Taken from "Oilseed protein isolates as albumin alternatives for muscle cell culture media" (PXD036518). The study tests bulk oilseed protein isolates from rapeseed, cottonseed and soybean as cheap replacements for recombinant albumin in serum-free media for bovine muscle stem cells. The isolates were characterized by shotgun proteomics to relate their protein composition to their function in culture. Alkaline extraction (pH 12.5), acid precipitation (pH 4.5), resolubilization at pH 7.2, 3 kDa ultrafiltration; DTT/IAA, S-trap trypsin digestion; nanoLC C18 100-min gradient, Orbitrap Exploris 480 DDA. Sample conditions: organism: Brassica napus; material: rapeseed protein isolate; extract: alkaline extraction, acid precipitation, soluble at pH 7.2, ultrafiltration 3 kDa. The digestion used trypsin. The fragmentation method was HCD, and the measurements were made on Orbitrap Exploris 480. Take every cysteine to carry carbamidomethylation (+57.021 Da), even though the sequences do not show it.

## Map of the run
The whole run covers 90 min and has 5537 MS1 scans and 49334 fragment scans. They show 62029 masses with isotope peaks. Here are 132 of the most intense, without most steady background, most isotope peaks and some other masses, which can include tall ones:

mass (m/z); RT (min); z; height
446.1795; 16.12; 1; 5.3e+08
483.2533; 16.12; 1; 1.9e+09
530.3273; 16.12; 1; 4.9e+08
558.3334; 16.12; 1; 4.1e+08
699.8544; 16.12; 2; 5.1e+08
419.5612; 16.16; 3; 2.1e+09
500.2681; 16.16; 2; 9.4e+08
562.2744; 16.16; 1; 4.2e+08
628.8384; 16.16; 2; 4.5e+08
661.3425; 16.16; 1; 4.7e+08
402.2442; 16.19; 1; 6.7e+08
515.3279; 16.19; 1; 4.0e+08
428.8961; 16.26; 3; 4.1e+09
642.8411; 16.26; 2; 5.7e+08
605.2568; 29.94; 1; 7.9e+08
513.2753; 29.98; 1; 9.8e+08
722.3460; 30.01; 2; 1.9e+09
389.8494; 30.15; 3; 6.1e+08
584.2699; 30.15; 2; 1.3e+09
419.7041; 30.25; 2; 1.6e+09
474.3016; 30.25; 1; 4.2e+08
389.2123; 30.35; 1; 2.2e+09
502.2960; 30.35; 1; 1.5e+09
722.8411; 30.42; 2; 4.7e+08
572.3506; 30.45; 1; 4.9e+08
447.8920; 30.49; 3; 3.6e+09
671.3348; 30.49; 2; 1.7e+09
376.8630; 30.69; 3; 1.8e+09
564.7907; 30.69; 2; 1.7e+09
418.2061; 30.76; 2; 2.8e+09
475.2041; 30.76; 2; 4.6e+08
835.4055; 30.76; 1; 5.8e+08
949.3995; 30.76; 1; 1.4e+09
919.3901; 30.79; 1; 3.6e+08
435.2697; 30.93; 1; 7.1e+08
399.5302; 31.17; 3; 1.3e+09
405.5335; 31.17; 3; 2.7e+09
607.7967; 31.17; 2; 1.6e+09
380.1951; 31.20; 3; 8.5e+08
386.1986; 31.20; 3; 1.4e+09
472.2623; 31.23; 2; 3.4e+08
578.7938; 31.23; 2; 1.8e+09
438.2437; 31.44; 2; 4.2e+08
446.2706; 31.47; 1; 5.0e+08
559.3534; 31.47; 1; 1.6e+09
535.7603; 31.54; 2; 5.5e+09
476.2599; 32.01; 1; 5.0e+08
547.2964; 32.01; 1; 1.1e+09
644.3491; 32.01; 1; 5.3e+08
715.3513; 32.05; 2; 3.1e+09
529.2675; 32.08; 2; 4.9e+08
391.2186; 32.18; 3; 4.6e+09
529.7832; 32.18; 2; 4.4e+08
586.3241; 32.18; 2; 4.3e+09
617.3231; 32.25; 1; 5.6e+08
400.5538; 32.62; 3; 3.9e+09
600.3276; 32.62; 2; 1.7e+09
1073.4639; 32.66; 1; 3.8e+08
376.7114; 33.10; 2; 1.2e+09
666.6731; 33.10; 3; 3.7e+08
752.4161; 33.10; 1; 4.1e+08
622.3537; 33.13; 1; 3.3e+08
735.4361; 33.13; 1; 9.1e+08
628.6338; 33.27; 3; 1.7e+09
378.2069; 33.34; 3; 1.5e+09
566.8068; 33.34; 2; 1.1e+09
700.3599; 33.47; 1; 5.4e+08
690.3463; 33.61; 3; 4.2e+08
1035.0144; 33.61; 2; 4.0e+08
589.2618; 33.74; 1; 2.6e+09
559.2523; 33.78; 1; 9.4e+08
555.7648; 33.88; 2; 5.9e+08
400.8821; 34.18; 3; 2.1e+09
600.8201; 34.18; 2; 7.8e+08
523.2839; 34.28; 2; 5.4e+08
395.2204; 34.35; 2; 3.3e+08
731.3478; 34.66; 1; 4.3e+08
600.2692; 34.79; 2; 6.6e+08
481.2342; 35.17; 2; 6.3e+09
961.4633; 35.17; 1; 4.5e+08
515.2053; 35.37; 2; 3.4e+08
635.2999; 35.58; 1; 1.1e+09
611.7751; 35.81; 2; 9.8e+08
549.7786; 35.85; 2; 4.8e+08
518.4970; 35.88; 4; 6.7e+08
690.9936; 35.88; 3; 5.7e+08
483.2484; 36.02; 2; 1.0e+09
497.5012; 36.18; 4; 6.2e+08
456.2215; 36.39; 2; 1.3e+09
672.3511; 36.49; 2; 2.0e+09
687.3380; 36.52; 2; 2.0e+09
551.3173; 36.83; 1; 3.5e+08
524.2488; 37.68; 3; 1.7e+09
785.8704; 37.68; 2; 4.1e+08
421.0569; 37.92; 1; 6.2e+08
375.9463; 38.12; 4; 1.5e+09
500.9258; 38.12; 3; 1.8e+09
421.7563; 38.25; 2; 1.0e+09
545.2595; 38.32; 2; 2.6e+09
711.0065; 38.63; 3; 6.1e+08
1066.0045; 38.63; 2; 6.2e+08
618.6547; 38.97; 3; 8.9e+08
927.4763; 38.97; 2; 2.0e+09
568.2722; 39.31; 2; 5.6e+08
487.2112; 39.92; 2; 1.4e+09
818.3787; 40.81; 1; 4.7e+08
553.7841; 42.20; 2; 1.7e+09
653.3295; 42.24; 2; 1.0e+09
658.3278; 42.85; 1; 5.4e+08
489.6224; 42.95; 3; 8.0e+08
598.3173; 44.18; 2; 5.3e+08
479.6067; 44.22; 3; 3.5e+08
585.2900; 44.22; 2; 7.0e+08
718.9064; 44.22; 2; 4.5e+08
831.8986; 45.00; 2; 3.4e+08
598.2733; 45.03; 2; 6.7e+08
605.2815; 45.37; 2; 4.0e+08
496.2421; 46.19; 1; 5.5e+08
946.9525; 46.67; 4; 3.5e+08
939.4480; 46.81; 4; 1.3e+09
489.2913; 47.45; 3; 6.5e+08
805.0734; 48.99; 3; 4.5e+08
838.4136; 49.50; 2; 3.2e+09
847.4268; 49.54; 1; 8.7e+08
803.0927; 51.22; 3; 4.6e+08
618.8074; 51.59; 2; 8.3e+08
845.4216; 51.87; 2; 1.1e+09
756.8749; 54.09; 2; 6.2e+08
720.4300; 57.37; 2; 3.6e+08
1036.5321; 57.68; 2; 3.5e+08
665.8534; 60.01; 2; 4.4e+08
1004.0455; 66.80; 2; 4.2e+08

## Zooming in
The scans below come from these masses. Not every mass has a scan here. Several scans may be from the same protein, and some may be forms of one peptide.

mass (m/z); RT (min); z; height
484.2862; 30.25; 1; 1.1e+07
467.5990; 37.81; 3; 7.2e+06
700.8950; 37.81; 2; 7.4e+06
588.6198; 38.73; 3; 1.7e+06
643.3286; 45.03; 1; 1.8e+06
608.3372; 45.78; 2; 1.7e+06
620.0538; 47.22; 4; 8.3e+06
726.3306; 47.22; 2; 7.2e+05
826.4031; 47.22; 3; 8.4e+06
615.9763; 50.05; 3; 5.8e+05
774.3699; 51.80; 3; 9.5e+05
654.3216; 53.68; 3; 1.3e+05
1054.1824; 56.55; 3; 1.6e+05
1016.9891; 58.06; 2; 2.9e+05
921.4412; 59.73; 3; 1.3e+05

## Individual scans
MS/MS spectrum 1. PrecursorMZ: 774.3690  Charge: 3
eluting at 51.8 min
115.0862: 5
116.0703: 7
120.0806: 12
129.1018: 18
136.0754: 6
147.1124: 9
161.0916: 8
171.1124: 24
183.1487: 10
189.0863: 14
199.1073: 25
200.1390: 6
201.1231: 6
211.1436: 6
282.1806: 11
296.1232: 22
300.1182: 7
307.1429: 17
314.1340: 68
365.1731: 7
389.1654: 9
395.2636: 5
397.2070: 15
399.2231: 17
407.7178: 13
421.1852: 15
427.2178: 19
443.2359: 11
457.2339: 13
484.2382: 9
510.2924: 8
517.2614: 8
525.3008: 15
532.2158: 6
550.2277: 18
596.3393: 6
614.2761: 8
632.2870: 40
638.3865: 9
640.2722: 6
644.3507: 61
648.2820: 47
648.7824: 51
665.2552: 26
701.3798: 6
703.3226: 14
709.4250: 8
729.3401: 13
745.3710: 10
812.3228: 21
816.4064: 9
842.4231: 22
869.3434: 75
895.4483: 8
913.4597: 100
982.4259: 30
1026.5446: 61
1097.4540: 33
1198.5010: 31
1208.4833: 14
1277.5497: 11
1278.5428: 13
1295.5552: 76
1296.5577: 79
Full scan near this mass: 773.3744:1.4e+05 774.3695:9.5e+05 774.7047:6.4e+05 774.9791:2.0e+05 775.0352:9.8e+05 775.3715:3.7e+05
Sequence: TSEAKDPIAIPTDLGFDENCK
Certainty: very strong
Protein: hypothetical protein (DARMORV10_C01P34590.1, A0A816RKC7)
Annotation: 120.0806 (immonium F), 129.1018 (y1-H2O), 147.1124 (y1), 161.0916 (a2), 171.1124 (internal LG), 183.1487 (internal PI-CO), 189.0863 (b2), 199.1073 (internal PT), 200.1390 (internal AK), 211.1436 (internal PI), 282.1806 (internal PIA), 296.1232 (internal PTD-H2O), 300.1182 (b3-H2O), 307.1429 (y2), 314.1340 (internal PTD), 365.1731 (b7++), 389.1654 (b4), 395.2636 (internal PIAI), 397.2070 (internal DPIA), 421.1852 (y3), 427.2178 (internal IPTD), 457.2339 (b9++), 484.2382 (internal PTDLG), 517.2614 (b5), 532.2158 (y4-H2O), 550.2277 (y4), 614.2761 (b6-H2O), 632.2870 (b6), 648.2820 (y11++), 648.7824 (y11++ iso1), 665.2552 (y5), 729.3401 (b7), 812.3228 (y6), 842.4231 (b8), 869.3434 (y7), 895.4483 (b9-H2O), 913.4597 (b9), 982.4259 (y8), 1026.5446 (b10), 1097.4540 (y9), 1198.5010 (y10), 1277.5497 (y11-H2O), 1278.5428 (y11-H2O iso1), 1295.5552 (y11), 1296.5577 (y11 iso1)

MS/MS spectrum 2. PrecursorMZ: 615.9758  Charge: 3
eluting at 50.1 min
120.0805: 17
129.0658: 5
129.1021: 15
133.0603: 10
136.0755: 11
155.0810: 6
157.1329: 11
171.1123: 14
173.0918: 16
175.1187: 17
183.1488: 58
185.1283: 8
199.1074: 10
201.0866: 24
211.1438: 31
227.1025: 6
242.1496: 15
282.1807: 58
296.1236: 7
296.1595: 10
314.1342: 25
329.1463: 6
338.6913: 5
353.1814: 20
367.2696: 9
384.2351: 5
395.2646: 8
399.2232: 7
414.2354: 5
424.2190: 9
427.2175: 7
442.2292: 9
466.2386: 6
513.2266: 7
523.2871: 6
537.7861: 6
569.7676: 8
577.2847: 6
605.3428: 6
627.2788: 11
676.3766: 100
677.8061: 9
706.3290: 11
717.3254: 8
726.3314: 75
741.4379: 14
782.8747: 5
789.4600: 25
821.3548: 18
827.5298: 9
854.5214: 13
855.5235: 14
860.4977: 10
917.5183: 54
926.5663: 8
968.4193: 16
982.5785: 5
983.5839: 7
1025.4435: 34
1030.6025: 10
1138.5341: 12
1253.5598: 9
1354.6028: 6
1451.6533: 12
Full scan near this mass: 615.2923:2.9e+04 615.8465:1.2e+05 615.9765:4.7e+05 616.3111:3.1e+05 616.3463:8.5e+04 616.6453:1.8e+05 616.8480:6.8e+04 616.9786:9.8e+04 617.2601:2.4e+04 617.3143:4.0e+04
Sequence: PIAIPTDLGFDENCKR
Certainty: very strong
Protein: hypothetical protein (DARMORV10_C01P34590.1, A0A816RKC7)
Annotation: 120.0805 (immonium F), 157.1329 (internal IA-CO), 171.1123 (internal LG), 175.1187 (y1), 183.1488 (a2), 185.1283 (internal IA), 199.1074 (internal PT), 211.1438 (b2), 282.1807 (b3), 296.1236 (internal PTD-H2O), 314.1342 (internal PTD), 367.2696 (a4), 395.2646 (b4), 427.2175 (internal IPTD), 513.2266 (y8++), 569.7676 (y9++), 577.2847 (y4), 627.2788 (y10++), 677.8061 (y11++), 706.3290 (y5), 717.3254 (y12-H2O++), 726.3314 (y12++), 782.8747 (y13++), 821.3548 (y6), 968.4193 (y7), 1025.4435 (y8), 1138.5341 (y9), 1253.5598 (y10), 1354.6028 (y11), 1451.6533 (y12)

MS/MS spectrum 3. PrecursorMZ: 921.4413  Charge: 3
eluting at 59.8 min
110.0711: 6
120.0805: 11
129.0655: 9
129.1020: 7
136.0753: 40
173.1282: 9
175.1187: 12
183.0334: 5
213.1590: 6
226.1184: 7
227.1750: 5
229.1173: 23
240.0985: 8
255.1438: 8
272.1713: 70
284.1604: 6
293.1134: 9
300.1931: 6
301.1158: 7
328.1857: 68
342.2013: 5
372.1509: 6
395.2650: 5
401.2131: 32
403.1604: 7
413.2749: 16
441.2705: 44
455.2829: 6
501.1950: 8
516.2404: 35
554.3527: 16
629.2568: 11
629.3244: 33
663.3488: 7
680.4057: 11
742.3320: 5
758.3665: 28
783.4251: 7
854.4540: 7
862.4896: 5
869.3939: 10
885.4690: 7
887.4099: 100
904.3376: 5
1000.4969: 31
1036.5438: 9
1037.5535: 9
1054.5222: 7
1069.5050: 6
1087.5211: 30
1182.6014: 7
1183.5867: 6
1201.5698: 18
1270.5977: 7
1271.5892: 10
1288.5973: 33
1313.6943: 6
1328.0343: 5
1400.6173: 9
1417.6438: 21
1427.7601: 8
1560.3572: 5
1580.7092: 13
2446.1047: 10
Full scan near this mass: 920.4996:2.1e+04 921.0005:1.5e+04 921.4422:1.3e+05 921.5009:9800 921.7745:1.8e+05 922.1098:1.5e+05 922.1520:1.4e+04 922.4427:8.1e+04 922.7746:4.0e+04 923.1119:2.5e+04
Sequence: IDVLINN(deam)AAEQYESNSIEEIDEPR
Certainty: weak
Alternative assignments: IDVLIN(deam)NAAEQYESNSIEEIDEPR (very weak)
Protein: hypothetical protein (DARMORV10_C01P34590.1, A0A816RKC7)
Annotation, assuming the first: 136.0753 (immonium Y), 175.1187 (y1), 213.1590 (internal VL), 227.1750 (internal LI), 229.1173 (b2), 255.1438 (y2-NH3), 272.1713 (y2), 293.1134 (internal YE), 300.1931 (a3), 301.1158 (internal NN(deam)A), 328.1857 (b3), 372.1509 (internal NN(deam)AA), 401.2131 (y3), 413.2749 (a4), 441.2705 (b4), 516.2404 (y4), 554.3527 (b5), 629.3244 (y5), 758.3665 (y6), 783.4251 (b7), 854.4540 (b8), 869.3939 (y7-H2O), 887.4099 (y7), 1000.4969 (y8), 1069.5050 (y9-H2O), 1087.5211 (y9), 1182.6014 (b11), 1201.5698 (y10), 1270.5977 (y11-H2O), 1288.5973 (y11), 1400.6173 (y12-NH3), 1417.6438 (y12), 1580.7092 (y13)

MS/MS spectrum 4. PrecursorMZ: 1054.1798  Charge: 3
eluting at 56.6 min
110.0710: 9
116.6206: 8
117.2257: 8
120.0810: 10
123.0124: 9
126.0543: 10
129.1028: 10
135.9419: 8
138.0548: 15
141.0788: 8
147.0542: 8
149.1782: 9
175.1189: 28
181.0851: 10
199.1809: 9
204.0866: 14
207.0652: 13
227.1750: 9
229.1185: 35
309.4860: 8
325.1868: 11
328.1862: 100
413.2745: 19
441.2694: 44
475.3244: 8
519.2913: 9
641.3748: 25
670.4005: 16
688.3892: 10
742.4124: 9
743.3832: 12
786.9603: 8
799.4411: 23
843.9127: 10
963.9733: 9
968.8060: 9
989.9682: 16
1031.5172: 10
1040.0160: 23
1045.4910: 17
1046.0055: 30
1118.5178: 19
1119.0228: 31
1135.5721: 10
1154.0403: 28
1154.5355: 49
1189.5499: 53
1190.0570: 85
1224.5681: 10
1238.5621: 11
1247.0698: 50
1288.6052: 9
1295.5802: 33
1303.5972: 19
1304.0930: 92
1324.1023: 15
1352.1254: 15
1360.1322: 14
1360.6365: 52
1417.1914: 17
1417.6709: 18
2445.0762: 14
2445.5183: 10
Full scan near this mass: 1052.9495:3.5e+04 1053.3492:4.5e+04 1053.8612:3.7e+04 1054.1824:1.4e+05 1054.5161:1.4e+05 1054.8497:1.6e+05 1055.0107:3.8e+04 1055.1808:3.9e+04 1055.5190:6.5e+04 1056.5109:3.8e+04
Sequence: IDVLINN(deam)AAEQYESNSIEEIDEPRLER
Certainty: moderate
Alternative assignments: IDVLINNAAEQ(deam)YESNSIEEIDEPRLER (very weak)
Protein: hypothetical protein (DARMORV10_C01P34590.1, A0A816RKC7)
Annotation, assuming the first: 175.1189 (y1), 199.1809 (internal LI-CO), 227.1750 (internal LI), 229.1185 (b2), 328.1862 (b3), 413.2745 (a4), 441.2694 (b4), 670.4005 (y5), 743.3832 (y12++), 799.4411 (y6), 843.9127 (y14++), 989.9682 (y16++), 1045.4910 (y17-NH3++), 1118.5178 (y18++), 1119.0228 (y18++ iso1), 1154.0403 (y19++), 1154.5355 (y19++ iso1), 1189.5499 (y20++), 1190.0570 (y20++ iso1), 1238.5621 (y21-NH3++), 1247.0698 (y21++), 1295.5802 (y22-NH3++), 1304.0930 (y22++), 1352.1254 (y23-NH3++), 1360.6365 (y23++), 1417.1914 (y24++)

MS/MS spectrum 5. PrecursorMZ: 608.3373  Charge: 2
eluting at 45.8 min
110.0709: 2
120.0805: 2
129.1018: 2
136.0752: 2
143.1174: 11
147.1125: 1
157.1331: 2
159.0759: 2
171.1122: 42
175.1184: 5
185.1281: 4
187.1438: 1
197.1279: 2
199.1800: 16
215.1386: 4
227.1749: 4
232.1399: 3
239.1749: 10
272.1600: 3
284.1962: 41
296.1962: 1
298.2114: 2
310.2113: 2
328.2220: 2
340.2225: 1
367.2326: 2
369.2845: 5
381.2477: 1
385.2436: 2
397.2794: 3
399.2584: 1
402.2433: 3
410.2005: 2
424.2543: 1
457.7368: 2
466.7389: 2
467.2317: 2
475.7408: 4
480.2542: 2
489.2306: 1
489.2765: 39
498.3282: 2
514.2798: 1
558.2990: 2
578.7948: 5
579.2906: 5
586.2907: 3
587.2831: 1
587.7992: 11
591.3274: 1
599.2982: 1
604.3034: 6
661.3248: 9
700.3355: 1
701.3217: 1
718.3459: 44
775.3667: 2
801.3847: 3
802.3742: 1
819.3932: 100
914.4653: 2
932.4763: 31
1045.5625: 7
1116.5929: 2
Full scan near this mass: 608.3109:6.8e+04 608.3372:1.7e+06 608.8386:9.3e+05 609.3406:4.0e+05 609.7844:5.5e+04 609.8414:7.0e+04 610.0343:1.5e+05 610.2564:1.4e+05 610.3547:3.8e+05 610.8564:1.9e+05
Sequence: VALITGGDSGIGR
Certainty: very strong
Protein: hypothetical protein (DARMORV10_C01P34590.1, A0A816RKC7)
Annotation: 143.1174 (a2), 157.1331 (internal AL-CO), 159.0759 (internal TG), 171.1122 (b2), 175.1184 (y1), 185.1281 (internal AL), 187.1438 (internal IT-CO), 197.1279 (internal IT-H2O), 199.1800 (internal LI-CO), 215.1386 (internal IT), 227.1749 (internal LI), 232.1399 (y2), 272.1600 (internal ITG), 284.1962 (b3), 298.2114 (internal ALI), 310.2113 (internal LIT-H2O), 328.2220 (internal LIT), 369.2845 (a4), 385.2436 (internal LITG), 397.2794 (b4), 399.2584 (internal ALIT), 402.2433 (y4), 410.2005 (y9++), 457.7368 (y10-H2O++), 466.7389 (y10++), 489.2765 (y5), 498.3282 (b5), 514.2798 (y11-H2O++), 586.2907 (y6-H2O), 604.3034 (y6), 661.3248 (y7), 700.3355 (y8-H2O), 701.3217 (y8-NH3), 718.3459 (y8), 801.3847 (y9-H2O), 802.3742 (y9-NH3), 819.3932 (y9), 914.4653 (y10-H2O), 932.4763 (y10), 1045.5625 (y11), 1116.5929 (y12)

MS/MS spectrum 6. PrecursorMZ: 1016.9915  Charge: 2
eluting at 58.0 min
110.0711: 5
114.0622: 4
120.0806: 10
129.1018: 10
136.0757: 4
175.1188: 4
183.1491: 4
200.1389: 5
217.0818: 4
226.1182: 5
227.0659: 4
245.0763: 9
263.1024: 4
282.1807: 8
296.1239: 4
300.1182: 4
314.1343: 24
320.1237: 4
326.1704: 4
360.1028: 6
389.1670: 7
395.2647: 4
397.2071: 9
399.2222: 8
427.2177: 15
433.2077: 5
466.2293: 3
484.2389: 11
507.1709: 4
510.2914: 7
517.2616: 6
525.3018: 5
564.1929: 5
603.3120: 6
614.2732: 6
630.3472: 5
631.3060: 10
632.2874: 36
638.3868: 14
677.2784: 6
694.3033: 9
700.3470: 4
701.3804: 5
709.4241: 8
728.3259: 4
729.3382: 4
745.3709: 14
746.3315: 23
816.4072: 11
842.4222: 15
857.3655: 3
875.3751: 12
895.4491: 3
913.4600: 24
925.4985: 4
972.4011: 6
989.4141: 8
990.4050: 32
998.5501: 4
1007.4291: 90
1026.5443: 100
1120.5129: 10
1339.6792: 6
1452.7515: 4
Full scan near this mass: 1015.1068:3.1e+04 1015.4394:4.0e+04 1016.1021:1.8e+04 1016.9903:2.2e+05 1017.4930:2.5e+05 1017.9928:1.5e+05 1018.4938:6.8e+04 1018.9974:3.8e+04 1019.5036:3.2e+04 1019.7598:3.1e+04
Against scan 1, this peptide measures about 288.12 Da lighter. Shared peaks include scan 1's b4, b5, b6, b7, b8, b9 and b10. Moved by the same mass: that scan's y8 to 694.3033 (y6 here), y11 to 1007.4291 (y9 here).
Sequence: TSEAKDPIAIPTDLGFDEN
Certainty: very strong
Protein: hypothetical protein (DARMORV10_C01P34590.1, A0A816RKC7)
Annotation: 120.0806 (immonium F), 200.1389 (internal AK), 217.0818 (internal SE), 245.0763 (y2-NH3), 263.1024 (internal FD), 282.1807 (internal PIA), 296.1239 (internal PTD-H2O), 300.1182 (b3-H2O), 314.1343 (internal PTD), 320.1237 (internal GFD), 326.1704 (internal DPI), 360.1028 (y3-NH3), 389.1670 (b4), 395.2647 (internal PIAI), 397.2071 (internal DPIA), 427.2177 (internal IPTD), 433.2077 (internal DLGF), 484.2389 (internal PTDLG), 507.1709 (y4-NH3), 517.2616 (b5), 564.1929 (y5-NH3), 614.2732 (b6-H2O), 631.3060 (internal PTDLGF), 632.2874 (b6), 677.2784 (y6-NH3), 694.3033 (y6), 729.3382 (b7), 842.4222 (b8), 895.4491 (b9-H2O), 913.4600 (b9), 989.4141 (y9-H2O), 990.4050 (y9-NH3), 998.5501 (a10), 1007.4291 (y9), 1026.5443 (b10), 1120.5129 (y10), 1339.6792 (b13), 1452.7515 (b14)

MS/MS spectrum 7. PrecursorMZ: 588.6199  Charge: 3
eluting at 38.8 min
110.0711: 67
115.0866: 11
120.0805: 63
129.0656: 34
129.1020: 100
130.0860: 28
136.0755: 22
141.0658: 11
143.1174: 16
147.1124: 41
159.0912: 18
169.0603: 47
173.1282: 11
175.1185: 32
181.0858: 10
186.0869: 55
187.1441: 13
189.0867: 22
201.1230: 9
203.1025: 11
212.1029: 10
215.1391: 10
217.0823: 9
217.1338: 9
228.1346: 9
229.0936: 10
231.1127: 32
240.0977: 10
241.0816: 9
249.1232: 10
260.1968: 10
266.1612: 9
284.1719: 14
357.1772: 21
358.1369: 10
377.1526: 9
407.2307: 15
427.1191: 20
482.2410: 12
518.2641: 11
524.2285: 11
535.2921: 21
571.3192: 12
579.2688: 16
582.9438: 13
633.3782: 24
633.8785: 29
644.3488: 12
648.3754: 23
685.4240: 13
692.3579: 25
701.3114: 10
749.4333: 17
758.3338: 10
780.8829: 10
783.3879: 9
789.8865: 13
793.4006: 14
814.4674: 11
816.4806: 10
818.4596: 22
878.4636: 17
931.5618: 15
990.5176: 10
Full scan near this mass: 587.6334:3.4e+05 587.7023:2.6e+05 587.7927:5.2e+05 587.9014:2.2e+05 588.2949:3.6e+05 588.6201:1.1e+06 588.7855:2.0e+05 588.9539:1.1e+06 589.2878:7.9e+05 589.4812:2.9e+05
Sequence: GQEEKDAQETLQM(ox)LK
Certainty: very strong
Protein: hypothetical protein (DARMORV10_C01P34590.1, A0A816RKC7)
Annotation: 129.1020 (y1-H2O), 130.0860 (y1-NH3), 147.1124 (y1), 169.0603 (b2-NH3), 186.0869 (b2), 260.1968 (y2), 407.2307 (y3), 518.2641 (y4-NH3), 535.2921 (y4), 582.9438 (precursor-NH3+++), 648.3754 (y5), 685.4240 (y6-CH4SO), 758.3338 (b7), 780.8829 (y13-H2O++), 789.8865 (y13++), 814.4674 (y7-CH4SO), 878.4636 (y7)

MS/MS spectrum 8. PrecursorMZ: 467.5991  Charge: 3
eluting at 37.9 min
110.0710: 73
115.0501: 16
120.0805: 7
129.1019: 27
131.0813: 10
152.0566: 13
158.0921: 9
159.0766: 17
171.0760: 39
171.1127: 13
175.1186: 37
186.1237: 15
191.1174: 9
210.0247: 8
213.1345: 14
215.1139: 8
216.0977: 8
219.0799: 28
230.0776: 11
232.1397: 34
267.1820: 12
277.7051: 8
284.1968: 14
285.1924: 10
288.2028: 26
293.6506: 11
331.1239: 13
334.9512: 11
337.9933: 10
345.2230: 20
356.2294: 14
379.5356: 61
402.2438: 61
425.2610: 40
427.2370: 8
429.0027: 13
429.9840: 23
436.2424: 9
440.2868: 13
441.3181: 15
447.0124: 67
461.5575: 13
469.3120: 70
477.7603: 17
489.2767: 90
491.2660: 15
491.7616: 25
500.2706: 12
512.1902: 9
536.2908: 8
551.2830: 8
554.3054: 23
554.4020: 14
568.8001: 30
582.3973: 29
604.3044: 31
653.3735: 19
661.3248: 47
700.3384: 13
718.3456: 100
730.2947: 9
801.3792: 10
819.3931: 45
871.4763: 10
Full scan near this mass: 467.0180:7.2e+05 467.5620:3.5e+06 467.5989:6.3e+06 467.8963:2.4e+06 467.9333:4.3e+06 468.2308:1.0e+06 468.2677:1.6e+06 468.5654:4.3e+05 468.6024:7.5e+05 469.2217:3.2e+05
Compared with scan 5, this peptide measures about 185.12 Da heavier. Shared peaks include that scan's y1, y2, y4, y5, y6, y7, y8 and y9. Shifted by that mass: scan 5's b2 to 356.2294 (b4 here), b3 to 469.3120 (b5 here), b4 to 582.3973 (b6 here).
Sequence: GKVALITGGDSGIGR
Certainty: very strong
Protein: hypothetical protein (DARMORV10_C01P34590.1, A0A816RKC7)
Annotation: 115.0501 (internal GG), 131.0813 (internal TG-CO), 158.0921 (y1-NH3), 159.0766 (internal TG), 171.1127 (internal VA), 175.1186 (y1), 186.1237 (b2), 215.1139 (y2-NH3), 216.0977 (internal TGG), 230.0776 (internal GGD), 232.1397 (y2), 267.1820 (b3-H2O), 284.1968 (internal VAL), 285.1924 (b3), 293.6506 (y6-H2O++), 331.1239 (internal TGGD), 345.2230 (y3), 356.2294 (b4), 402.2438 (y4), 441.3181 (a5), 469.3120 (b5), 489.2767 (y5), 491.2660 (b11-H2O++), 491.7616 (b11-NH3++), 500.2706 (b11++), 554.4020 (a6), 582.3973 (b6), 604.3044 (y6), 661.3248 (y7), 700.3384 (y8-H2O), 718.3456 (y8), 801.3792 (y9-H2O), 819.3931 (y9)

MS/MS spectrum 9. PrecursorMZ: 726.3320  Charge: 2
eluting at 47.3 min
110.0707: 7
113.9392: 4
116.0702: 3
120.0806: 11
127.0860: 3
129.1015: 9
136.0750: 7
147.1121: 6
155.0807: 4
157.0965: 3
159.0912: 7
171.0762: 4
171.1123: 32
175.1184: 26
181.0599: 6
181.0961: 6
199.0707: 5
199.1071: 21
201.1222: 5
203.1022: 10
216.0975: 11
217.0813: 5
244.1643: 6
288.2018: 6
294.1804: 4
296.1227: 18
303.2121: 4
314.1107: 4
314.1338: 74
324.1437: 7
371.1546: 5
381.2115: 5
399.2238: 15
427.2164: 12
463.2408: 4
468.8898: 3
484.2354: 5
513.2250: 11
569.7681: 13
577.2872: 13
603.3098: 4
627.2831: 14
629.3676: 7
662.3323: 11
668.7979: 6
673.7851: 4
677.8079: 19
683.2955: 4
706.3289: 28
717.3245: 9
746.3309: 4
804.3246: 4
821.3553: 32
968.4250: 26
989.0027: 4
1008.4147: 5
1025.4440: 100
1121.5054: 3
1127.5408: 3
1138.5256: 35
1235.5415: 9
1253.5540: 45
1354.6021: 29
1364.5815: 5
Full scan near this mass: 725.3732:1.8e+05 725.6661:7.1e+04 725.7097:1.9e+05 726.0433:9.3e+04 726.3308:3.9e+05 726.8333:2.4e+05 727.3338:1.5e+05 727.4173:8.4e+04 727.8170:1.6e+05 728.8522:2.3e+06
Relative to scan 2, the neutral mass is about 394.26 Da lighter. The peaks in common include that scan's y8, y8++, y9, y9++, y10, y10++, y11 and y11++.
Sequence: PTDLGFDENCKR
Certainty: very strong
Protein: hypothetical protein (DARMORV10_C01P34590.1, A0A816RKC7)
Annotation: 120.0806 (immonium F), 171.1123 (a2), 175.1184 (y1), 181.0961 (b2-H2O), 199.0707 (internal TD-H2O), 199.1071 (b2), 217.0813 (internal TD), 296.1227 (b3-H2O), 303.2121 (y2), 314.1338 (b3), 399.2238 (a4), 427.2164 (b4), 463.2408 (y3), 484.2354 (b5), 513.2250 (y8++), 569.7681 (y9++), 577.2872 (y4), 627.2831 (y10++), 668.7979 (y11-H2O++), 677.8079 (y11++), 706.3289 (y5), 717.3245 (precursor-H2O++), 746.3309 (b7), 804.3246 (y6-NH3), 821.3553 (y6), 968.4250 (y7), 1008.4147 (y8-NH3), 1025.4440 (y8), 1121.5054 (y9-NH3), 1138.5256 (y9), 1235.5415 (y10-H2O), 1253.5540 (y10), 1354.6021 (y11)

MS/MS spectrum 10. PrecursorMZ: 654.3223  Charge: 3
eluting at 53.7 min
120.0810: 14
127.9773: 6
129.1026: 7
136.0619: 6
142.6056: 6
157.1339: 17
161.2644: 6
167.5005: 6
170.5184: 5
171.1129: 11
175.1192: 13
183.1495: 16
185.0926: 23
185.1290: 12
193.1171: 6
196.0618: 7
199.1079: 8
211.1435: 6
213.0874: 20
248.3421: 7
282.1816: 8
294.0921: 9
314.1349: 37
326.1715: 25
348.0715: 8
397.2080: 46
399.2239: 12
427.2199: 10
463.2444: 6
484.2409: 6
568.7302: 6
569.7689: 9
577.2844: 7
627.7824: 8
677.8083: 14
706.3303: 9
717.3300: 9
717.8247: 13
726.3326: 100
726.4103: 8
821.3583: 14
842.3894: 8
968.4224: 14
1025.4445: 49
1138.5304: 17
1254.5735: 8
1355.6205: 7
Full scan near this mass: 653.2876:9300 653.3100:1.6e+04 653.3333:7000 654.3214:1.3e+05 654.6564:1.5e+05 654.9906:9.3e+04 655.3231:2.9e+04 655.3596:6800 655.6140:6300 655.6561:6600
Relative to scan 2, this peptide measures about 115.04 Da heavier. The peaks in common include that scan's y5, y6, y7, y8, y9, y9++, y11++ and y12++.
Sequence: DPIAIPTDLGFDENCKR
Certainty: strong
Protein: hypothetical protein (DARMORV10_C01P34590.1, A0A816RKC7)
Annotation: 120.0810 (immonium F), 157.1339 (internal IA-CO), 171.1129 (internal LG), 175.1192 (y1), 183.1495 (internal PI-CO), 185.0926 (a2), 185.1290 (internal IA), 199.1079 (internal PT), 211.1435 (internal PI), 213.0874 (b2), 282.1816 (internal PIA), 314.1349 (internal PTD), 326.1715 (b3), 397.2080 (b4), 427.2199 (internal IPTD), 463.2444 (y3), 484.2409 (internal PTDLG), 569.7689 (y9++), 577.2844 (y4), 677.8083 (y11++), 706.3303 (y5), 717.3300 (y12-H2O++), 717.8247 (y12-NH3++), 726.3326 (y12++), 821.3583 (y6), 968.4224 (y7), 1025.4445 (y8), 1138.5304 (y9)

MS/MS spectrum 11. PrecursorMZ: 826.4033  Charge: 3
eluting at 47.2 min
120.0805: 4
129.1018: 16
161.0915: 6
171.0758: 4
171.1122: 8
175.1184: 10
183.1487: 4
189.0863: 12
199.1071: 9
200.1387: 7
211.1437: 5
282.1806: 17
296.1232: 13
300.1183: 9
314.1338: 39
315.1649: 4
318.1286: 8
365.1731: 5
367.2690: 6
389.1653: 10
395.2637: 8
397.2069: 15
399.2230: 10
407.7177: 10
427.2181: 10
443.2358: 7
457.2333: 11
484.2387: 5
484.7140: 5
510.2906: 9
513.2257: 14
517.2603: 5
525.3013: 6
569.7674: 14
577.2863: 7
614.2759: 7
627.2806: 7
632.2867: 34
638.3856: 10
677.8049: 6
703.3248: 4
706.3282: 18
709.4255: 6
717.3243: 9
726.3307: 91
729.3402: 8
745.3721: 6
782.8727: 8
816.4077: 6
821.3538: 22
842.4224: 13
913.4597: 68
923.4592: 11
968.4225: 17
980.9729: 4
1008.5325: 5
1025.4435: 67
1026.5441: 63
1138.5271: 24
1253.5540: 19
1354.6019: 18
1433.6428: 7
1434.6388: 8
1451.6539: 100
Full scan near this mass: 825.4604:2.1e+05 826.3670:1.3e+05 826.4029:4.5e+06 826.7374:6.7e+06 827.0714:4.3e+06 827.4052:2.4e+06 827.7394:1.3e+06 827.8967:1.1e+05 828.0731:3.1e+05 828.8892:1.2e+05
Compared with scan 1, the neutral mass is about 156.10 Da heavier. Shared peaks include that scan's b5, b6, b7, b7++, b8, b9, b9++ and b10. Shifted by that mass: that scan's y3 to 577.2863 (y4 here), y4 to 706.3282 (y5 here), y5 to 821.3538 (y6 here), y6 to 968.4225 (y7 here), y7 to 1025.4435 (y8 here).
Sequence: TSEAKDPIAIPTDLGFDENCKR
Certainty: very strong
Protein: hypothetical protein (DARMORV10_C01P34590.1, A0A816RKC7)
Annotation: 120.0805 (immonium F), 161.0915 (a2), 171.0758 (b2-H2O), 171.1122 (internal LG), 175.1184 (y1), 183.1487 (internal PI-CO), 189.0863 (b2), 199.1071 (internal PT), 200.1387 (internal AK), 211.1437 (internal PI), 282.1806 (internal PIA), 296.1232 (internal PTD-H2O), 300.1183 (b3-H2O), 314.1338 (internal PTD), 315.1649 (internal AKD), 318.1286 (b3), 365.1731 (b7++), 389.1653 (b4), 395.2637 (internal PIAI), 397.2069 (internal DPIA), 427.2181 (internal IPTD), 457.2333 (b9++), 484.2387 (internal PTDLG), 484.7140 (y7++), 513.2257 (y8++), 517.2603 (b5), 569.7674 (y9++), 577.2863 (y4), 614.2759 (b6-H2O), 627.2806 (y10++), 632.2867 (b6), 677.8049 (y11++), 706.3282 (y5), 717.3243 (y12-H2O++), 726.3307 (y12++), 729.3402 (b7), 782.8727 (y13++), 821.3538 (y6), 842.4224 (b8), 913.4597 (b9), 923.4592 (y16++), 968.4225 (y7), 980.9729 (y17++), 1008.5325 (b10-H2O), 1025.4435 (y8), 1026.5441 (b10), 1138.5271 (y9), 1253.5540 (y10), 1354.6019 (y11), 1433.6428 (y12-H2O), 1434.6388 (y12-NH3), 1451.6539 (y12)

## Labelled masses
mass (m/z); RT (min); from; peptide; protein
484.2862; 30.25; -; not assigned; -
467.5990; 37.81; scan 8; GKVALITGGDSGIGR; hypothetical protein (A0A816RKC7)
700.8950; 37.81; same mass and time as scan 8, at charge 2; GKVALITGGDSGIGR; hypothetical protein (A0A816RKC7)
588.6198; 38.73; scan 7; GQEEKDAQETLQM(ox)LK; hypothetical protein (A0A816RKC7)
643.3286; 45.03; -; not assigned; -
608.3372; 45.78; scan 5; VALITGGDSGIGR; hypothetical protein (A0A816RKC7)
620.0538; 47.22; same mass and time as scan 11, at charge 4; TSEAKDPIAIPTDLGFDENCKR; hypothetical protein (A0A816RKC7)
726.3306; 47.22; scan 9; PTDLGFDENCKR; hypothetical protein (A0A816RKC7)
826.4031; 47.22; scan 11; TSEAKDPIAIPTDLGFDENCKR; hypothetical protein (A0A816RKC7)
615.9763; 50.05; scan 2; PIAIPTDLGFDENCKR; hypothetical protein (A0A816RKC7)
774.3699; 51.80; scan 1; TSEAKDPIAIPTDLGFDENCK; hypothetical protein (A0A816RKC7)
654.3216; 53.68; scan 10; DPIAIPTDLGFDENCKR; hypothetical protein (A0A816RKC7)
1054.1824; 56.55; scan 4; IDVLINN(deam)AAEQYESNSIEEIDEPRLER (site uncertain); hypothetical protein (A0A816RKC7)
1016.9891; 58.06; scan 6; TSEAKDPIAIPTDLGFDEN; hypothetical protein (A0A816RKC7)
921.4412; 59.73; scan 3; IDVLINN(deam)AAEQYESNSIEEIDEPR (site uncertain); hypothetical protein (A0A816RKC7)

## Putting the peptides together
- Scans 1, 2, 3, 4, 5, 6, 7, 8, 9, 10 and 11: 11 peptides of hypothetical protein (DARMORV10_C01P34590.1, A0A816RKC7). These scans cover residues 49-63, 83-97, 101-122 and 134-160 of its 298 residues.